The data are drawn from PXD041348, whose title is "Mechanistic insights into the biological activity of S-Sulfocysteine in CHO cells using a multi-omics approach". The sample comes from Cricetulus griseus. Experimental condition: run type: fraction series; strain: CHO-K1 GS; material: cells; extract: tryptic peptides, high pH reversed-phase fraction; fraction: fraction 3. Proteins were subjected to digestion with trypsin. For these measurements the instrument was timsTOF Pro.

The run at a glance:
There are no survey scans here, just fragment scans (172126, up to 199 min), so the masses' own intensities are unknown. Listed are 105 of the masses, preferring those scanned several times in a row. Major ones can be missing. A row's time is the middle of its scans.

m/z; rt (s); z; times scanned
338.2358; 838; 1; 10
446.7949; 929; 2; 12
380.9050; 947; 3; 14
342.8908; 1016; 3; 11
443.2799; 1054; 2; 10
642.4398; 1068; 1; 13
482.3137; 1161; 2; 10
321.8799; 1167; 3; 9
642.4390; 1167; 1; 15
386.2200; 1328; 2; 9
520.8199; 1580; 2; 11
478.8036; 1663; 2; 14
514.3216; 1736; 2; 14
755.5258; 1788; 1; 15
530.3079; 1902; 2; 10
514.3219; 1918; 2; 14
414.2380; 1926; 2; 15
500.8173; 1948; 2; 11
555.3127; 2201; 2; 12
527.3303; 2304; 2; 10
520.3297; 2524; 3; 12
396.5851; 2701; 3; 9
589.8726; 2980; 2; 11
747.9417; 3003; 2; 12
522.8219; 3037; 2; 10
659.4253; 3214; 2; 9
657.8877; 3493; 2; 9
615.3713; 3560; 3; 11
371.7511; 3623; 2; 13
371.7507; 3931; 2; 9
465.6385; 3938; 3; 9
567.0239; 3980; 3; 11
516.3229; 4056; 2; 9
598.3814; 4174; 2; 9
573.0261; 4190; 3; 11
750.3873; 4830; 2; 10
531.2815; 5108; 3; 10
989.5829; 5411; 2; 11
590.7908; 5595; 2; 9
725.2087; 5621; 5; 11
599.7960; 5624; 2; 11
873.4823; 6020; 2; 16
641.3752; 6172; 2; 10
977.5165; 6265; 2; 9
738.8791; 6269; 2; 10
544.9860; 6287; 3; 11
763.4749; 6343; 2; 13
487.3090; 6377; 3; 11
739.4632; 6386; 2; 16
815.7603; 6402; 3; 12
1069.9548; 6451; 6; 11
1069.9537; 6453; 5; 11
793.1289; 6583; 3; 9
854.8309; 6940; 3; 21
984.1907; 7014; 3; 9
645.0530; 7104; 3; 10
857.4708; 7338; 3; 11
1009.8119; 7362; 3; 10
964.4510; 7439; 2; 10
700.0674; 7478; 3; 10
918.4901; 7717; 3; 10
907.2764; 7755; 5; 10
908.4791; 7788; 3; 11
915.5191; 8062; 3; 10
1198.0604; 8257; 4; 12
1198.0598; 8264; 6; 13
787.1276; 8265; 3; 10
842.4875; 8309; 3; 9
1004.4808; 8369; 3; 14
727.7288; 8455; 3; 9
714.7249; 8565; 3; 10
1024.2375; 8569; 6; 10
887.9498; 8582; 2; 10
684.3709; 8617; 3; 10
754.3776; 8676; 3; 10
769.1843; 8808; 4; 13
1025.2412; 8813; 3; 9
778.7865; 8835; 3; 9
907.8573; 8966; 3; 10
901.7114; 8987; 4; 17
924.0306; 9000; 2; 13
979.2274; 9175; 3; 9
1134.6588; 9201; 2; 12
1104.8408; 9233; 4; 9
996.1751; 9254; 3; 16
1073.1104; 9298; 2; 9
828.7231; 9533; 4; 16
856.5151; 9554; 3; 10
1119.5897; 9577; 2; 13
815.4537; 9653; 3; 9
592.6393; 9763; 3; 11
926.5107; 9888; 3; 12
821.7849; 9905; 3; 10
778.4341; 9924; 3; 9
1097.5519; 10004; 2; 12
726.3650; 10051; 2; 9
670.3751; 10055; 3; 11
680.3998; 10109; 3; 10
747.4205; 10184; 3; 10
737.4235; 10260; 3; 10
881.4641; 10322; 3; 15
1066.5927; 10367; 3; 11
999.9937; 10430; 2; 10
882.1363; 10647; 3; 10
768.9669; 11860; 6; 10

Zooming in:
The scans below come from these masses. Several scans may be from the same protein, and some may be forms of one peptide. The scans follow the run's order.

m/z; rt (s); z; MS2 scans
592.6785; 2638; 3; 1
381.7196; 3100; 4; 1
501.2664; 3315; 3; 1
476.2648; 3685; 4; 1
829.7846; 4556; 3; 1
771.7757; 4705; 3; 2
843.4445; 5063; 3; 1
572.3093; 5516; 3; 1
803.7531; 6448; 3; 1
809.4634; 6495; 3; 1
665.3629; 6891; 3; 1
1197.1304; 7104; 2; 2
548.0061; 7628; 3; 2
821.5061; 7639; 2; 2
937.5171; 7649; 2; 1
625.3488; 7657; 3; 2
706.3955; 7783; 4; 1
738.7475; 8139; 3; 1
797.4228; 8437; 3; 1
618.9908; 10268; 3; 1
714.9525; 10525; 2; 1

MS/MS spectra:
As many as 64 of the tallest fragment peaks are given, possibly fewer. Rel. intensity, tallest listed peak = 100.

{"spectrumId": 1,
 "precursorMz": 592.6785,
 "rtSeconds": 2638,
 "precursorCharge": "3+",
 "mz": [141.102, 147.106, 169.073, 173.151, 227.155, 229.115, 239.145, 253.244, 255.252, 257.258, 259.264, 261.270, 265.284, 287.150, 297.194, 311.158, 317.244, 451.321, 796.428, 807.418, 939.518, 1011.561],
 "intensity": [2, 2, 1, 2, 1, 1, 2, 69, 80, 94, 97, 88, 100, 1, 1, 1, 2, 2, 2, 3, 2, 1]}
Best match: (tmtpro)-K(tmtpro)NENAC(cam)K(tmtpro) (fairly confident, 90%)
From: Aspartyl/asparaginyl beta-hydroxylase (Asph, A0A8C2MVD9)
Ion assignments: 451.321 = y(1); 796.428 = y(4)

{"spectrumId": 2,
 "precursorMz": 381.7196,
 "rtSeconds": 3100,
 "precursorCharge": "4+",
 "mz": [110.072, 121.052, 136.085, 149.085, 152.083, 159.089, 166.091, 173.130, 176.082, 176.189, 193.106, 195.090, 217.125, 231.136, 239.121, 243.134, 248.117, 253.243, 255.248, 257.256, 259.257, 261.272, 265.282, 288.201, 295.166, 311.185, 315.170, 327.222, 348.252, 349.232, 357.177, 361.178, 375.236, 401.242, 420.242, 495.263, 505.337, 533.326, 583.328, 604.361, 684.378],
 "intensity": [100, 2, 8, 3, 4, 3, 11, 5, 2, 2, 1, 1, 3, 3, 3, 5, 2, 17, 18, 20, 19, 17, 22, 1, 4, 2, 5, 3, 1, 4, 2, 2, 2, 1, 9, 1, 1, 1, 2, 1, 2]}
Best match: (tmtpro)-DLAVHTAHSLR (confident, 99%)
From: Alanyl-tRNA editing protein Aarsd1 (LOC100752322, G3HLZ7)
Ion assignments: 110.072 = H immonium; 288.201 = y(2); 375.236 = y(3); 420.242 = b(1); 495.263 = y(4)-NH3; 505.337 = a(2); 533.326 = b(2); 583.328 = y(5); 604.361 = b(3); 684.378 = y(6)

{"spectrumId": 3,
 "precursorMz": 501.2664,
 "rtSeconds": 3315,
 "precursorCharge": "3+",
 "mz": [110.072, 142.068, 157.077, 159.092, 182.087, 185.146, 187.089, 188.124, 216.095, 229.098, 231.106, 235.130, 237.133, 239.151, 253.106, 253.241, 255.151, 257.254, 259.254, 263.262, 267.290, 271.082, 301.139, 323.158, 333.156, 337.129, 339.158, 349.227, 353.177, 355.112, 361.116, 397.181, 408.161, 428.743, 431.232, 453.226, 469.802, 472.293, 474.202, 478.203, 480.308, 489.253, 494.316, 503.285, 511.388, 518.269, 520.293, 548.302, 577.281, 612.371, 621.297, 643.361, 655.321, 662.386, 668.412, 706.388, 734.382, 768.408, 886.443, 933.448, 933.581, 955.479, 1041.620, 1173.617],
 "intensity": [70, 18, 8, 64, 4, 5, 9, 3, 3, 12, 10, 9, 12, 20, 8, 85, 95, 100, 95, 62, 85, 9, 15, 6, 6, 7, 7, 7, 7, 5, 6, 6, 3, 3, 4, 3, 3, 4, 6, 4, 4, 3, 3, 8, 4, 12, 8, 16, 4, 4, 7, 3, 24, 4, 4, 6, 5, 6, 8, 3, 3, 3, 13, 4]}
Best match: (tmtpro)-ENWLHSQQR (doubtful, 30%)
From: Smoothelin isoform X4 (Smtn, A0A9J7J5Z4), if the peptide is right
Ion assignments: 110.072 = H immonium; 159.092 = W immonium; 431.232 = y(3); 518.269 = y(4); 548.302 = b(2); 655.321 = y(5); 706.388 = a(3); 734.382 = b(3); 768.408 = y(6)

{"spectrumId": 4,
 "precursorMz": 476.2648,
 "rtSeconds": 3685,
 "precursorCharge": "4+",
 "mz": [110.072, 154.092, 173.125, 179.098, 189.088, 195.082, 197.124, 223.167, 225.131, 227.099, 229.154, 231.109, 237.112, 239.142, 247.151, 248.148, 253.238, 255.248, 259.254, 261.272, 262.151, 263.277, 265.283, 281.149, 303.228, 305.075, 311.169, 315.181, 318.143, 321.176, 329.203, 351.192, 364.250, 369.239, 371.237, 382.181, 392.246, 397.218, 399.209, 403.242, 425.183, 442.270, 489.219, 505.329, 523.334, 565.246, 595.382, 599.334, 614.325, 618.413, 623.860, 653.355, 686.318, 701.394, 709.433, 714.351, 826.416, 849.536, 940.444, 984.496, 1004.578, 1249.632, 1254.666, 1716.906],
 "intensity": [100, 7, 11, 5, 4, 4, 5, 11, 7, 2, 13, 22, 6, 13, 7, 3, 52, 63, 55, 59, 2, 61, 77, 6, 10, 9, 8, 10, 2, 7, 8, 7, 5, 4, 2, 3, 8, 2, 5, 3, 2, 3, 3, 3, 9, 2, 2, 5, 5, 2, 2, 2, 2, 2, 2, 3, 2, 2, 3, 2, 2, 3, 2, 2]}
Best match: (tmtpro)-SLLTSRPEDTVHSR (confident, 99%)
From: FH1/FH2 domain-containing protein 1 isoform X1 (Fhod1, A0A9J7FMR4)
Ion assignments: 110.072 = H immonium; 262.151 = y(2); 364.250 = a(1); 382.181 = y(3)-NH3; 392.246 = b(1); 399.209 = y(3); 505.329 = b(2); 618.413 = b(3); 714.351 = y(6); 940.444 = y(8)

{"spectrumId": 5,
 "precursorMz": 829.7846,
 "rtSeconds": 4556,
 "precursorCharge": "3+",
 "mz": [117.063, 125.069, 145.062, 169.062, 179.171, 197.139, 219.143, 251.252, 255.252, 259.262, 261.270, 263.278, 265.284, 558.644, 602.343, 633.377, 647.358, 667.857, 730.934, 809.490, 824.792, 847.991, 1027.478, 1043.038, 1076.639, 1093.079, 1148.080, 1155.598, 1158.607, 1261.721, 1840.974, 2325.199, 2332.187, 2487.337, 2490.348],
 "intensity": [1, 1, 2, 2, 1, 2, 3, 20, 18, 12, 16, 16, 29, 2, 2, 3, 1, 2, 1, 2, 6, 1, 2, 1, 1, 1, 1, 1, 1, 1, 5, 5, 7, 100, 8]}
Best match: (tmtpro)-VQDGQK(tmtpro)PVFSSATGNSTR (tentative, 60%)
From: Ankyrin repeat and LEM domain-containing protein 2 (Ankle2, A0A8C2M7D3), if the peptide is right
Ion assignments: 647.358 = b(3); 730.934 = b(8)++; 847.991 = b(10)++; 1027.478 = y(10); 1840.974 = y(15); 2487.337 = p

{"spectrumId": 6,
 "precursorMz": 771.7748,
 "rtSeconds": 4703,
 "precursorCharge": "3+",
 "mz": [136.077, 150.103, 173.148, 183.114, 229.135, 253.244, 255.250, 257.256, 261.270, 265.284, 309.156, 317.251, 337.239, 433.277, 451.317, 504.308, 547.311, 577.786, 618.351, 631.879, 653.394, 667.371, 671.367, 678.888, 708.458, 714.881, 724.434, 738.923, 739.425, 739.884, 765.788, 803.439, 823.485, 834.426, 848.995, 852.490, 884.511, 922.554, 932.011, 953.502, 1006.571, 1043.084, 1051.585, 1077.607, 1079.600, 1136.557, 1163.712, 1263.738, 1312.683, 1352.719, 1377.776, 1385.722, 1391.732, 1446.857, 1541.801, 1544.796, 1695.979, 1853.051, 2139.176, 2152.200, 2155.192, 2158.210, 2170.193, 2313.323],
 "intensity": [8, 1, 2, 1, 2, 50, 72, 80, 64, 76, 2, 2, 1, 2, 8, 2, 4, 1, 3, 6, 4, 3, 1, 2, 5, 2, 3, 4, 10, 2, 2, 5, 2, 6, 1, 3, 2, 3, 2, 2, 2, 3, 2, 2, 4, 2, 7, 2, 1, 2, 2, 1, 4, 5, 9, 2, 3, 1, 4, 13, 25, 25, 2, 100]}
Best match: (tmtpro)-AGNAPK(tmtpro)DEVDSAVK(tmtpro) (fairly confident, 90%)
From: Tryptophan--tRNA ligase, cytoplasmic (Wars1, A0A8C2MNR7)
Ion assignments: 433.277 = b(2); 451.317 = y(1); 547.311 = b(3); 618.351 = b(4); 631.879 = b(7)++; 708.458 = y(4); 765.788 = p-H2O+++; 803.439 = b(10)++; 823.485 = y(5); 922.554 = y(6); 932.011 = b(13)++; 1051.585 = y(7); 1695.979 = y(10); 2313.323 = p

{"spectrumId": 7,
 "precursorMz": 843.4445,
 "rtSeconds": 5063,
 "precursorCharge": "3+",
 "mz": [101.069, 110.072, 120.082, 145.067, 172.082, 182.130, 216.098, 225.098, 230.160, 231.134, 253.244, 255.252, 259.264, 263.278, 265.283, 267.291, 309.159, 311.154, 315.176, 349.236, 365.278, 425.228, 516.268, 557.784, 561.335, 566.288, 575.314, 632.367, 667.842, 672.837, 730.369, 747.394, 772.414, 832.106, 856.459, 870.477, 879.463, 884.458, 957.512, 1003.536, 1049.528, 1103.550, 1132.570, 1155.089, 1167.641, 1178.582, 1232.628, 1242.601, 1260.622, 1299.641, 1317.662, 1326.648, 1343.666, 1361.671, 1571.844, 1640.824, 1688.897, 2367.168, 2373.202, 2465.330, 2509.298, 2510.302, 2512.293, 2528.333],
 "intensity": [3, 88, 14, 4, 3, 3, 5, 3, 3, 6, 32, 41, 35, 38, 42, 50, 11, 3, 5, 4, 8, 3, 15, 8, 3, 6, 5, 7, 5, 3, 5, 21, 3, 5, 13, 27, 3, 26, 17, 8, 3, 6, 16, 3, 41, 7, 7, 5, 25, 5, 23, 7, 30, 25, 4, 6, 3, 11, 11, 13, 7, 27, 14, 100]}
Best match: (tmtpro)-GAQADHFTQTPLSPGSQVQVR (confident, 99%)
From: Alanyl-tRNA editing protein Aarsd1 (LOC100752322, G3HLZ7)
Ion assignments: 110.072 = H immonium; 120.082 = F immonium; 516.268 = b(7)++; 557.784 = b(8)-H2O++; 561.335 = b(3); 575.314 = y(11)-H2O++; 632.367 = b(4); 672.837 = b(10)-NH3++; 730.369 = b(5)-NH3; 747.394 = b(5); 856.459 = a(6); 870.477 = y(8); 884.458 = b(6); 957.512 = y(9); 1132.570 = b(8); 1167.641 = y(11); 1232.628 = a(9); 1242.601 = b(9)-H2O; 1260.622 = b(9); 1343.666 = b(10)-H2O; 1361.671 = b(10); 1571.844 = b(12); 1640.824 = b(13)-H2O

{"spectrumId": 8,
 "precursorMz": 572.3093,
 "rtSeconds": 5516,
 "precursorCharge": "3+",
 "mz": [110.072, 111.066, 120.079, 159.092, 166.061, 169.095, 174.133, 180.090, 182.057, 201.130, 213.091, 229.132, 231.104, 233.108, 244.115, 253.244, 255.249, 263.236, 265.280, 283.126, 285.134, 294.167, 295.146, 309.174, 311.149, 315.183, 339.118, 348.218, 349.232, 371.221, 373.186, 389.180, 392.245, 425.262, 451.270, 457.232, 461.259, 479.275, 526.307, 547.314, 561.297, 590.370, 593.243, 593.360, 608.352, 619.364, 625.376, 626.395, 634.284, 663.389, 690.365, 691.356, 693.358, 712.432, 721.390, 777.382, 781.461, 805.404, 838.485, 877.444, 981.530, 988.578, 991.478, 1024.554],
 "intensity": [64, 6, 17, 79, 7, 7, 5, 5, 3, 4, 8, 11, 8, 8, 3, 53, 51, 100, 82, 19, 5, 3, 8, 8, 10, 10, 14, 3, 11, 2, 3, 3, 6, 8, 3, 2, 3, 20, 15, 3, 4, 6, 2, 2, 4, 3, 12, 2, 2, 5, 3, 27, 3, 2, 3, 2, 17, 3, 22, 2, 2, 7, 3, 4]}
Best match: (tmtpro)-SSPDWGGVVTLHR (confident, 99%)
From: Alanyl-tRNA editing protein Aarsd1 (LOC100752322, G3HLZ7)
Ion assignments: 110.072 = H immonium; 159.092 = W immonium; 294.167 = y(2)-H2O; 392.245 = b(1); 425.262 = y(3); 479.275 = b(2); 526.307 = y(4); 561.297 = y(10)-H2O++; 608.352 = y(5)-NH3; 625.376 = y(5); 691.356 = b(4); 781.461 = y(7); 838.485 = y(8); 991.478 = b(7)

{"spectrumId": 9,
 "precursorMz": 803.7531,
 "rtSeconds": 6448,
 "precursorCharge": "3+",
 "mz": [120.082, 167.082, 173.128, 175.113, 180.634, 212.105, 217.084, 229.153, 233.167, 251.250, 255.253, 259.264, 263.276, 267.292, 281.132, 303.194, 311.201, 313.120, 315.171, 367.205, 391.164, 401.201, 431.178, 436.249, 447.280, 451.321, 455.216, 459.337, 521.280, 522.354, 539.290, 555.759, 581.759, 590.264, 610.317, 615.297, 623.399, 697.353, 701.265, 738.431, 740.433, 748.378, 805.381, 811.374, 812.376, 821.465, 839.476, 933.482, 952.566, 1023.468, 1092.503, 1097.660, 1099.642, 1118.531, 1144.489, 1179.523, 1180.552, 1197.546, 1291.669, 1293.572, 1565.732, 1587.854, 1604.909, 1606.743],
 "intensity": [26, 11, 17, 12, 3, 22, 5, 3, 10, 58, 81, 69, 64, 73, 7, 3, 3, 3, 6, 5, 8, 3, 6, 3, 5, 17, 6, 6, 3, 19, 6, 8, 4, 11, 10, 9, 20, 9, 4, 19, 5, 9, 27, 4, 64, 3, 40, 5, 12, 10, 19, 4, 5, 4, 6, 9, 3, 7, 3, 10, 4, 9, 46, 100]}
Best match: (tmtpro)-M(ox)SASDPNSSIFLTDTAK(tmtpro) (confident, 99%)
From: Tryptophan--tRNA ligase, cytoplasmic (Wars1, A0A8C2MNR7)
Ion assignments: 120.082 = F immonium; 451.321 = y(1); 521.280 = b(2)-H2O; 522.354 = y(2); 539.290 = b(2); 610.317 = b(3); 623.399 = y(3); 697.353 = b(4); 738.431 = y(4); 748.378 = b(5)-CH4SO; 812.376 = b(5); 821.465 = y(5)-H2O; 839.476 = y(5); 952.566 = y(6); 1023.468 = b(7); 1092.503 = b(8)-H2O; 1099.642 = y(7); 1179.523 = b(9)-H2O; 1197.546 = b(9); 1293.572 = b(10)-NH3

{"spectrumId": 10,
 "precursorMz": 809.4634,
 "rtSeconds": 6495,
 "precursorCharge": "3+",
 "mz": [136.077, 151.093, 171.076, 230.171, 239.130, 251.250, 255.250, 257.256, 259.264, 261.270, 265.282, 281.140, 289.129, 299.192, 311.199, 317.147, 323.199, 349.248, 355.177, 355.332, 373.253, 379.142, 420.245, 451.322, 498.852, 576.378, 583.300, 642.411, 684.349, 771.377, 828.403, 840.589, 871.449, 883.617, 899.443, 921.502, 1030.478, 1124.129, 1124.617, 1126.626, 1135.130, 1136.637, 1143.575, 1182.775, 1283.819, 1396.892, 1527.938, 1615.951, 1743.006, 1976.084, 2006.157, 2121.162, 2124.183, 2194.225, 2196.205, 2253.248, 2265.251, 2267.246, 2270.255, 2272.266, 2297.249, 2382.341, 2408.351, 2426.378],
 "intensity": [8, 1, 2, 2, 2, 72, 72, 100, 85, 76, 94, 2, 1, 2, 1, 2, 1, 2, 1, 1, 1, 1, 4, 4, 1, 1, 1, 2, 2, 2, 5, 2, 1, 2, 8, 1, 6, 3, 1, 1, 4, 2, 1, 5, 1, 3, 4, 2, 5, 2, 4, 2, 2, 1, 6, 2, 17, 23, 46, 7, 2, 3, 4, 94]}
Best match: (tmtpro)-DYTSGAMLTGELK(tmtpro)K(tmtpro) (fairly confident, 90%)
From: Tryptophan--tRNA ligase, cytoplasmic (Wars1, A0A8C2MNR7)
Ion assignments: 136.077 = Y immonium; 420.245 = b(1); 451.322 = y(1); 498.852 = y(3)++; 583.300 = b(2); 642.411 = y(6)++; 684.349 = b(3); 771.377 = b(4); 828.403 = b(5); 871.449 = a(6); 883.617 = y(2); 899.443 = b(6); 1030.478 = b(7); 1143.575 = b(8); 1182.775 = y(5); 1283.819 = y(6); 1396.892 = y(7); 1527.938 = y(8); 1743.006 = y(11); 1976.084 = b(13); 2426.378 = p

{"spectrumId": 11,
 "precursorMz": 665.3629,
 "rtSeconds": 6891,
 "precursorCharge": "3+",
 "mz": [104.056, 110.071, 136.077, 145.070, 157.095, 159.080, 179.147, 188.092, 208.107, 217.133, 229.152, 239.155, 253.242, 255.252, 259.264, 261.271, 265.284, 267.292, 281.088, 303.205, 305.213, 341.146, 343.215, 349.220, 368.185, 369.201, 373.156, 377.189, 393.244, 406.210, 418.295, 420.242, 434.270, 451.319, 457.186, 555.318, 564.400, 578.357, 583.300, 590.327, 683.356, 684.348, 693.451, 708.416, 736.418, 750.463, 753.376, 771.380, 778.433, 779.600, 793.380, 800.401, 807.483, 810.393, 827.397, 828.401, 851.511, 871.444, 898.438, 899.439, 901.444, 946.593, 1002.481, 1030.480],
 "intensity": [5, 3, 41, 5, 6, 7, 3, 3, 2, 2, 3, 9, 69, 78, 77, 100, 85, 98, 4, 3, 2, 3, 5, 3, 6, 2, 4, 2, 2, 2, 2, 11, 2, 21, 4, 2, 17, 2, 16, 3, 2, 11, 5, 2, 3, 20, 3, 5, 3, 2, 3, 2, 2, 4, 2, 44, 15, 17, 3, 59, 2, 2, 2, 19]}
Compared with scan 10, the neutral mass is about 432.30 Da lighter. Shared peaks include scan 10's b(1), b(2), b(3), b(4), b(5), b(6), b(7) and y(1). Shifted by that mass: that scan's y(5) to 750.463 (y(4) here), y(6) to 851.511 (y(5) here).
Best match: (tmtpro)-DYTSGAMLTGELK(tmtpro) (confident, 99%)
From: Tryptophan--tRNA ligase, cytoplasmic (Wars1, A0A8C2MNR7)
Ion assignments: 136.077 = Y immonium; 305.213 = whole tag; 420.242 = b(1); 451.319 = y(1); 564.400 = y(2); 583.300 = b(2); 684.348 = b(3); 750.463 = y(4); 753.376 = b(4)-H2O; 771.380 = b(4); 800.401 = a(5); 810.393 = b(5)-H2O; 828.401 = b(5); 851.511 = y(5); 871.444 = a(6); 899.439 = b(6); 1002.481 = a(7); 1030.480 = b(7)

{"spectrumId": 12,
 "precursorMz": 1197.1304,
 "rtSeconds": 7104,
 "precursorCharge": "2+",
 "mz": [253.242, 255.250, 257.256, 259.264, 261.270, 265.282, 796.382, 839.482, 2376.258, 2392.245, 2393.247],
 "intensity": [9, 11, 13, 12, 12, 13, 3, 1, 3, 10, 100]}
Best match: (tmtpro)-MSASDPNSSIFLTDTAK(tmtpro) (tentative, 60%)
From: Tryptophan--tRNA ligase, cytoplasmic (Wars1, A0A8C2MNR7), if the peptide is right
Ion assignments: 796.382 = b(5); 839.482 = y(5); 2393.247 = p

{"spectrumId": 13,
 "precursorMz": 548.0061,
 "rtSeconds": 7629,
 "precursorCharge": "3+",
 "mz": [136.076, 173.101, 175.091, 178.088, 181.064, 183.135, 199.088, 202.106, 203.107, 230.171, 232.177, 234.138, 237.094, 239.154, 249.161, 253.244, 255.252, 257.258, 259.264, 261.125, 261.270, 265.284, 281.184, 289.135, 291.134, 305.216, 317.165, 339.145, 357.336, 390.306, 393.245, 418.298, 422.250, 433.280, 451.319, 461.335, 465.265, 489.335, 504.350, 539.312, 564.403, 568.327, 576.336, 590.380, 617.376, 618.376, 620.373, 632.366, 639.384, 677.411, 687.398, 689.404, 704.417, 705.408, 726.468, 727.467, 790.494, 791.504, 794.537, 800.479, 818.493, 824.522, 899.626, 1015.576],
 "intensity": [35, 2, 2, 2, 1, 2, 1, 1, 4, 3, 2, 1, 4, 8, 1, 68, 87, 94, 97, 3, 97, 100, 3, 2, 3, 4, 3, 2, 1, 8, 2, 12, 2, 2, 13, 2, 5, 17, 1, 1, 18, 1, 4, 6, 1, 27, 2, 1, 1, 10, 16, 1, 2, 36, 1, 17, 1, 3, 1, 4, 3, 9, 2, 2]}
Best match: (tmtpro)-IAESIPYLK(tmtpro) (confident, 99%)
From: Aspartyl/asparaginyl beta-hydroxylase (Asph, A0A8C2MVD9)
Ion assignments: 136.076 = Y immonium; 305.216 = whole tag; 390.306 = a(1); 418.298 = b(1); 451.319 = y(1); 461.335 = a(2); 489.335 = b(2); 564.403 = y(2); 590.380 = a(3); 618.376 = b(3); 677.411 = a(4); 687.398 = b(4)-H2O; 705.408 = b(4); 727.467 = y(3); 790.494 = a(5); 800.479 = b(5)-H2O; 818.493 = b(5); 824.522 = y(4)

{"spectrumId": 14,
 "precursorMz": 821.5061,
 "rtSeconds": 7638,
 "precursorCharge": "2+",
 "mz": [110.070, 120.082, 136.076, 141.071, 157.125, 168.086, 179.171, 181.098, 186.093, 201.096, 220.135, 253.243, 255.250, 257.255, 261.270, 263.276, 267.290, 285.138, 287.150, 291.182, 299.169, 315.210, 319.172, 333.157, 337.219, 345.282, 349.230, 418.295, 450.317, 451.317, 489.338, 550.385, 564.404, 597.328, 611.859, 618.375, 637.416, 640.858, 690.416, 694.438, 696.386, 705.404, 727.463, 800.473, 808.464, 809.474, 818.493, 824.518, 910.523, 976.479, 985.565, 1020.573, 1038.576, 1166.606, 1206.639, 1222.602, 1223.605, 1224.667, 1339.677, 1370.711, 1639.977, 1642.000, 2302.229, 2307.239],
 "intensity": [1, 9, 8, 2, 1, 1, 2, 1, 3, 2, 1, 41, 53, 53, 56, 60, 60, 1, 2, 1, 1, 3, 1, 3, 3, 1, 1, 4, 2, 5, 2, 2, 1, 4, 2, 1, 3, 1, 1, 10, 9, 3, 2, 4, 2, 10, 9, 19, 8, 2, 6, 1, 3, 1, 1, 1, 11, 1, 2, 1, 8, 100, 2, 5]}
Same neutral mass as scan 13, in a different charge state and at about the same time. Recurring here: that scan's b(2), b(3), b(4), b(5), y(1), y(2), y(3) and y(4).
Best match: (tmtpro)-IAESIPYLK(tmtpro) (fairly confident, 90%)
From: Aspartyl/asparaginyl beta-hydroxylase (Asph, A0A8C2MVD9)
Ion assignments: 136.076 = Y immonium; 418.295 = b(1); 451.317 = y(1); 489.338 = b(2); 564.404 = y(2); 618.375 = b(3); 705.404 = b(4); 727.463 = y(3); 800.473 = b(5)-H2O; 818.493 = b(5); 824.518 = y(4); 1642.000 = p

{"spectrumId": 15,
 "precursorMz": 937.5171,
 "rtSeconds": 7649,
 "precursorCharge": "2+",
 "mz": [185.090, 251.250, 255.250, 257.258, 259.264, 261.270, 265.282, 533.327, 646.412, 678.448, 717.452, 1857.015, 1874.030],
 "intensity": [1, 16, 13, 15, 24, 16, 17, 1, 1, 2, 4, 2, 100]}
Best match: (tmtpro)-DIIAC(cam)GFDINK(tmtpro) (fairly confident, 90%)
From: Tryptophan--tRNA ligase, cytoplasmic (Wars1, A0A8C2MNR7)
Ion assignments: 533.327 = b(2); 646.412 = b(3); 678.448 = y(3); 717.452 = b(4); 1874.030 = p

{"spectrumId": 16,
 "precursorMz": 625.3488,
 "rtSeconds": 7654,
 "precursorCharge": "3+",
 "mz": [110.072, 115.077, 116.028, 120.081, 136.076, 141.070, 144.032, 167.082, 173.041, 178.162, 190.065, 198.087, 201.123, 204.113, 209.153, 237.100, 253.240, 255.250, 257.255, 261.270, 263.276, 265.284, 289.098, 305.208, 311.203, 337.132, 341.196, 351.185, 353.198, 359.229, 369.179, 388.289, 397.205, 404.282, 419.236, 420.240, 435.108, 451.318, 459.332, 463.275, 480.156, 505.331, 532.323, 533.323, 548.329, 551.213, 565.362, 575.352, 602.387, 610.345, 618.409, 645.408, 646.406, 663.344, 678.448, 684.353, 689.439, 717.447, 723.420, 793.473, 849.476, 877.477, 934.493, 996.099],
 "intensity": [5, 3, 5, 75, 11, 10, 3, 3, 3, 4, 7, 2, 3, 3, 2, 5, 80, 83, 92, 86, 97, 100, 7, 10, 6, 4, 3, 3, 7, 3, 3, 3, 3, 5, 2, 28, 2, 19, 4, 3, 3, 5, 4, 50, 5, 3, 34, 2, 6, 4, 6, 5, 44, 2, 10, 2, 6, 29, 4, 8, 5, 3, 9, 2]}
The same neutral mass as scan 15, at another charge and at about the same time. Recurring here: scan 15's b(2), b(3), b(4) and y(3).
Best match: (tmtpro)-DIIAC(cam)GFDINK(tmtpro) (confident, 99%)
From: Tryptophan--tRNA ligase, cytoplasmic (Wars1, A0A8C2MNR7)
Ion assignments: 120.081 = F immonium; 289.098 = int. AC(cam)G; 420.240 = b(1); 451.318 = y(1); 480.156 = int. C(cam)GFD; 505.331 = a(2); 533.323 = b(2); 548.329 = y(2)-NH3; 565.362 = y(2); 618.409 = a(3); 646.406 = b(3); 678.448 = y(3); 717.447 = b(4); 793.473 = y(4); 849.476 = a(5); 877.477 = b(5); 934.493 = b(6)

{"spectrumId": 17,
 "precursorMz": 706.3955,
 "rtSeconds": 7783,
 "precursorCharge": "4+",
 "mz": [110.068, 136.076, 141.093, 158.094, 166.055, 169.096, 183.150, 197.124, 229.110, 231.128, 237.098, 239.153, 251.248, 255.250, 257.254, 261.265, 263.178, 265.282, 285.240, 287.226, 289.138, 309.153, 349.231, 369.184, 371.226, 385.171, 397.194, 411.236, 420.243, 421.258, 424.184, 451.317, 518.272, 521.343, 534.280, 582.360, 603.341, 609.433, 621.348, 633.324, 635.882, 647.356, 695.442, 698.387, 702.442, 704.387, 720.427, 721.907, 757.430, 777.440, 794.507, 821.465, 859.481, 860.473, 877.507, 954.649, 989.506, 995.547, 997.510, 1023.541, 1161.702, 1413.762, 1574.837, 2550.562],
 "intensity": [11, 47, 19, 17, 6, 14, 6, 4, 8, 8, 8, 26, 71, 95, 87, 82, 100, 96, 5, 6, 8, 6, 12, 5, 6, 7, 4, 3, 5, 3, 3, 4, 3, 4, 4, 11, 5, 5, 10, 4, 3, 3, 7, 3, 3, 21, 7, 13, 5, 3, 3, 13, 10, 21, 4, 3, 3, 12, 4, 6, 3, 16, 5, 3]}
Best match: (tmtpro)-NDLGVGYLLMGDNDSAK(tmtpro)K(tmtpro) (fairly confident, 90%)
From: Aspartyl/asparaginyl beta-hydroxylase (Asph, A0A8C2MVD9)
Ion assignments: 136.076 = Y immonium; 451.317 = y(1); 521.343 = y(4)++; 534.280 = b(2); 635.882 = y(6)++; 647.356 = b(3); 704.387 = b(4); 721.907 = y(8)++; 860.473 = b(6); 954.649 = y(3); 995.547 = a(7); 1023.541 = b(7)

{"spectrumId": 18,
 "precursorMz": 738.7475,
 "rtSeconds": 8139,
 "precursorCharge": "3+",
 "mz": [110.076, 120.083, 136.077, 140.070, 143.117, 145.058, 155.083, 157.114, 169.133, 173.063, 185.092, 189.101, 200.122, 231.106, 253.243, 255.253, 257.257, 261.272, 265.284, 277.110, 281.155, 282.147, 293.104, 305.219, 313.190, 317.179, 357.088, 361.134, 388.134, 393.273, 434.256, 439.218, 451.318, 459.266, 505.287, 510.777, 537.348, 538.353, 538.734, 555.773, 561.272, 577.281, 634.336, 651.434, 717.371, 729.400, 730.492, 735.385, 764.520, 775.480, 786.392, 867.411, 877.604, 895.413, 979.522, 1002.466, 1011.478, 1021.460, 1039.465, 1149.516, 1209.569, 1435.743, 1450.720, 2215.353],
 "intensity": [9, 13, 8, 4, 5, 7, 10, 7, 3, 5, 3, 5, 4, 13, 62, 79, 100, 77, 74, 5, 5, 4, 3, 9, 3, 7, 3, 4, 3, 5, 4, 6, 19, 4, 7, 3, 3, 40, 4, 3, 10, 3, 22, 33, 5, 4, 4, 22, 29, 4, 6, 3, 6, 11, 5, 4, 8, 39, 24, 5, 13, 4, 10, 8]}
Best match: (tmtpro)-EAETC(cam)GSVAQLLLSK(tmtpro) (confident, 99%)
From: Lysine-specific demethylase 5A (Kdm5a, A0A9J7K0D8)
Ion assignments: 434.256 = b(1); 451.318 = y(1); 505.287 = b(2); 538.353 = y(2); 634.336 = b(3); 651.434 = y(3); 717.371 = b(4)-H2O; 735.385 = b(4); 764.520 = y(4); 877.604 = y(5); 895.413 = b(5); 1011.478 = a(7); 1021.460 = b(7)-H2O; 1039.465 = b(7); 1209.569 = b(9); 1450.720 = b(11)

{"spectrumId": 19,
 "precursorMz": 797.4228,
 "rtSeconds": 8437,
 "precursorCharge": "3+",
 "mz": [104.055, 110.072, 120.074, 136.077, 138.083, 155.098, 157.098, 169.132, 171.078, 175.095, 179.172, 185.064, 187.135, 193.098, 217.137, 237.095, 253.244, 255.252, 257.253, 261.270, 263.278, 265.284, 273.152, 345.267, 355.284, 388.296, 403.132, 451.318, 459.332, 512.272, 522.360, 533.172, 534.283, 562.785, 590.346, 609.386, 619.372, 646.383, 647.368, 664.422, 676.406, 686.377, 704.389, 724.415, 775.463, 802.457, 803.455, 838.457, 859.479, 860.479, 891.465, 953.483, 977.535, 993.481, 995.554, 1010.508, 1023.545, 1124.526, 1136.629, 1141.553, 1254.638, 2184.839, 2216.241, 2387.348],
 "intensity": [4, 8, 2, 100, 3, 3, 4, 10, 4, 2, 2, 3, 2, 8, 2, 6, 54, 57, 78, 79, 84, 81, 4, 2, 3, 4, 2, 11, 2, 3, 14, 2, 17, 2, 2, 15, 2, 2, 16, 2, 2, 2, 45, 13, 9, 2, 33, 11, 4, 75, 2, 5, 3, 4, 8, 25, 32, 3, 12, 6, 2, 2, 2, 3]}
Against scan 17, the neutral mass is about 432.31 Da lighter. Shared peaks include scan 17's b(2), b(3), b(4), b(6), b(7) and y(1).
Best match: (tmtpro)-NDLGVGYLLMGDNDSAK(tmtpro) (confident, 99%)
From: Aspartyl/asparaginyl beta-hydroxylase (Asph, A0A8C2MVD9)
Ion assignments: 104.055 = M immonium; 136.077 = Y immonium; 157.098 = int. GV; 451.318 = y(1); 522.360 = y(2); 534.283 = b(2); 609.386 = y(3); 619.372 = a(3); 647.368 = b(3); 686.377 = b(4)-H2O; 704.389 = b(4); 724.415 = y(4); 775.463 = a(5); 803.455 = b(5); 838.457 = y(5); 860.479 = b(6); 953.483 = y(6); 993.481 = y(7)-NH3; 995.554 = a(7); 1010.508 = y(7); 1023.545 = b(7); 1124.526 = y(8)-NH3; 1136.629 = b(8); 1141.553 = y(8); 1254.638 = y(9)

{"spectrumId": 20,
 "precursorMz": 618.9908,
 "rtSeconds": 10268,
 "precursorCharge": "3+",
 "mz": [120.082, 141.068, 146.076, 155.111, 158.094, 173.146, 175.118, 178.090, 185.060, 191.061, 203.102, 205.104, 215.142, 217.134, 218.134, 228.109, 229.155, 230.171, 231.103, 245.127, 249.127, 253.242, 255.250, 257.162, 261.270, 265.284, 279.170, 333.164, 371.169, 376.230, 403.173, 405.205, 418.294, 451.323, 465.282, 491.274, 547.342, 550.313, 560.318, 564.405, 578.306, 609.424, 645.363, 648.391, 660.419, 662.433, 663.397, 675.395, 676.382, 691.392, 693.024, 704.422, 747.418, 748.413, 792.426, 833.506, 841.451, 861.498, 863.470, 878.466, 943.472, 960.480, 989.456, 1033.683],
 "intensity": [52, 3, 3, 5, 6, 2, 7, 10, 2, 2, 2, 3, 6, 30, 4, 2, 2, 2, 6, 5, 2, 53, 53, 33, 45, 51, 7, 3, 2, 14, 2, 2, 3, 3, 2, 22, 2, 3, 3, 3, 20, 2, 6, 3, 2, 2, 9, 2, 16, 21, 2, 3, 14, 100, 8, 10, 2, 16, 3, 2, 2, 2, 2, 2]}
Best match: (tmtpro)-IEEAMNAFEELVR (confident, 99%)
From: Aspartyl/asparaginyl beta-hydroxylase (Asph, A0A8C2MVD9)
Ion assignments: 120.082 = F immonium; 158.094 = y(1)-NH3; 175.118 = y(1); 257.162 = y(2)-NH3; 418.294 = b(1); 547.342 = b(2); 645.363 = y(5); 648.391 = a(3); 676.382 = b(3); 747.418 = b(4); 792.426 = y(6); 863.470 = y(7); 878.466 = b(5); 960.480 = y(8)-NH3

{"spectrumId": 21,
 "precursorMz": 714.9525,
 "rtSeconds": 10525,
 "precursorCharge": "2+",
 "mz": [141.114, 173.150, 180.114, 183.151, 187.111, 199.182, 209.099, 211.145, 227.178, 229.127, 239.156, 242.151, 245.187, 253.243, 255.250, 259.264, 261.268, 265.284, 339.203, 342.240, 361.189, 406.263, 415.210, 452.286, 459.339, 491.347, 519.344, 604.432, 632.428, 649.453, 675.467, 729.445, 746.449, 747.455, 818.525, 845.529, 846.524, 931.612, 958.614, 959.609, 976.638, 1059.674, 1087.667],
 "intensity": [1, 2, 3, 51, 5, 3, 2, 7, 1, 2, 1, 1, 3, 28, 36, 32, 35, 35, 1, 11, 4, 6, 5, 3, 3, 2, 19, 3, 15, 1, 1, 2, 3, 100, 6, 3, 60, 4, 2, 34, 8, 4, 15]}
Best match: (tmtpro)-TLIDVLQPLI (confident, 99%)
From: Tryptophan--tRNA ligase, cytoplasmic (Wars1, A0A8C2MNR7)
Ion assignments: 183.151 = int. PL-CO; 211.145 = int. PL; 242.151 = int. LQ; 245.187 = y(2); 339.203 = int. LQP; 342.240 = y(3); 406.263 = b(1); 452.286 = y(4)-H2O; 491.347 = a(2); 519.344 = b(2); 604.432 = a(3); 632.428 = b(3); 729.445 = b(4)-H2O; 747.455 = b(4); 818.525 = a(5); 846.524 = b(5); 931.612 = a(6); 959.609 = b(6); 1059.674 = a(7); 1087.667 = b(7)

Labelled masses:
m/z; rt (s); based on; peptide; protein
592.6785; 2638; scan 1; (tmtpro)-K(tmtpro)NENAC(cam)K(tmtpro); Asph
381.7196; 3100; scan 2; (tmtpro)-DLAVHTAHSLR; Alanyl-tRNA editing protein Aarsd1 (G3HLZ7)
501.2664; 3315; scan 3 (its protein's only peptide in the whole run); (tmtpro)-ENWLHSQQR (only a guess); Smtn, if the peptide is right (rests on one peptide)
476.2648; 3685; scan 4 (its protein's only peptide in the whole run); (tmtpro)-SLLTSRPEDTVHSR; Fhod1 (rests on one peptide)
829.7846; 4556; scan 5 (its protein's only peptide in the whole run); (tmtpro)-VQDGQK(tmtpro)PVFSSATGNSTR (uncertain); Ankle2, if the peptide is right (rests on one peptide)
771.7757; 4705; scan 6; (tmtpro)-AGNAPK(tmtpro)DEVDSAVK(tmtpro); Wars1
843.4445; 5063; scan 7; (tmtpro)-GAQADHFTQTPLSPGSQVQVR; Alanyl-tRNA editing protein Aarsd1 (G3HLZ7)
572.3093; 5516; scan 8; (tmtpro)-SSPDWGGVVTLHR; Alanyl-tRNA editing protein Aarsd1 (G3HLZ7)
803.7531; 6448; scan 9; (tmtpro)-M(ox)SASDPNSSIFLTDTAK(tmtpro); Wars1
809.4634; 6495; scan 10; (tmtpro)-DYTSGAMLTGELK(tmtpro)K(tmtpro); Wars1
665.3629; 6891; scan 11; (tmtpro)-DYTSGAMLTGELK(tmtpro); Wars1
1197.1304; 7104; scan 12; (tmtpro)-MSASDPNSSIFLTDTAK(tmtpro) (uncertain); Wars1, if the peptide is right
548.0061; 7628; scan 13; (tmtpro)-IAESIPYLK(tmtpro); Asph
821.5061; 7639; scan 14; (tmtpro)-IAESIPYLK(tmtpro); Asph
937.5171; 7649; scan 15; (tmtpro)-DIIAC(cam)GFDINK(tmtpro); Wars1
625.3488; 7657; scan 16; (tmtpro)-DIIAC(cam)GFDINK(tmtpro); Wars1
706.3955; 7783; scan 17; (tmtpro)-NDLGVGYLLMGDNDSAK(tmtpro)K(tmtpro); Asph
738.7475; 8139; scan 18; (tmtpro)-EAETC(cam)GSVAQLLLSK(tmtpro); Kdm5a
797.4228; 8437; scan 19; (tmtpro)-NDLGVGYLLMGDNDSAK(tmtpro); Asph
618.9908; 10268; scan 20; (tmtpro)-IEEAMNAFEELVR; Asph
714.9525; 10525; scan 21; (tmtpro)-TLIDVLQPLI; Wars1

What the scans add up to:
- Scans 1, 13, 14, 17, 19 and 20: 5 peptides of Aspartyl/asparaginyl beta-hydroxylase (Asph, A0A8C2MVD9). These scans cover residues 342-354, 443-460, 489-497 and 621-627 of its 743 residues.
- Scans 2, 7 and 8: 3 peptides of Alanyl-tRNA editing protein Aarsd1 (LOC100752322, G3HLZ7). These scans cover residues 76-96 and 295-318 of its 412 residues.
- Scans 6, 9, 10, 11, 15, 16 and 21: 6 peptides of Tryptophan--tRNA ligase, cytoplasmic (Wars1, A0A8C2MNR7). These scans cover residues 32-45, 225-235, 354-370 and 423-446 of its 481 residues. Scan 12 may belong here too.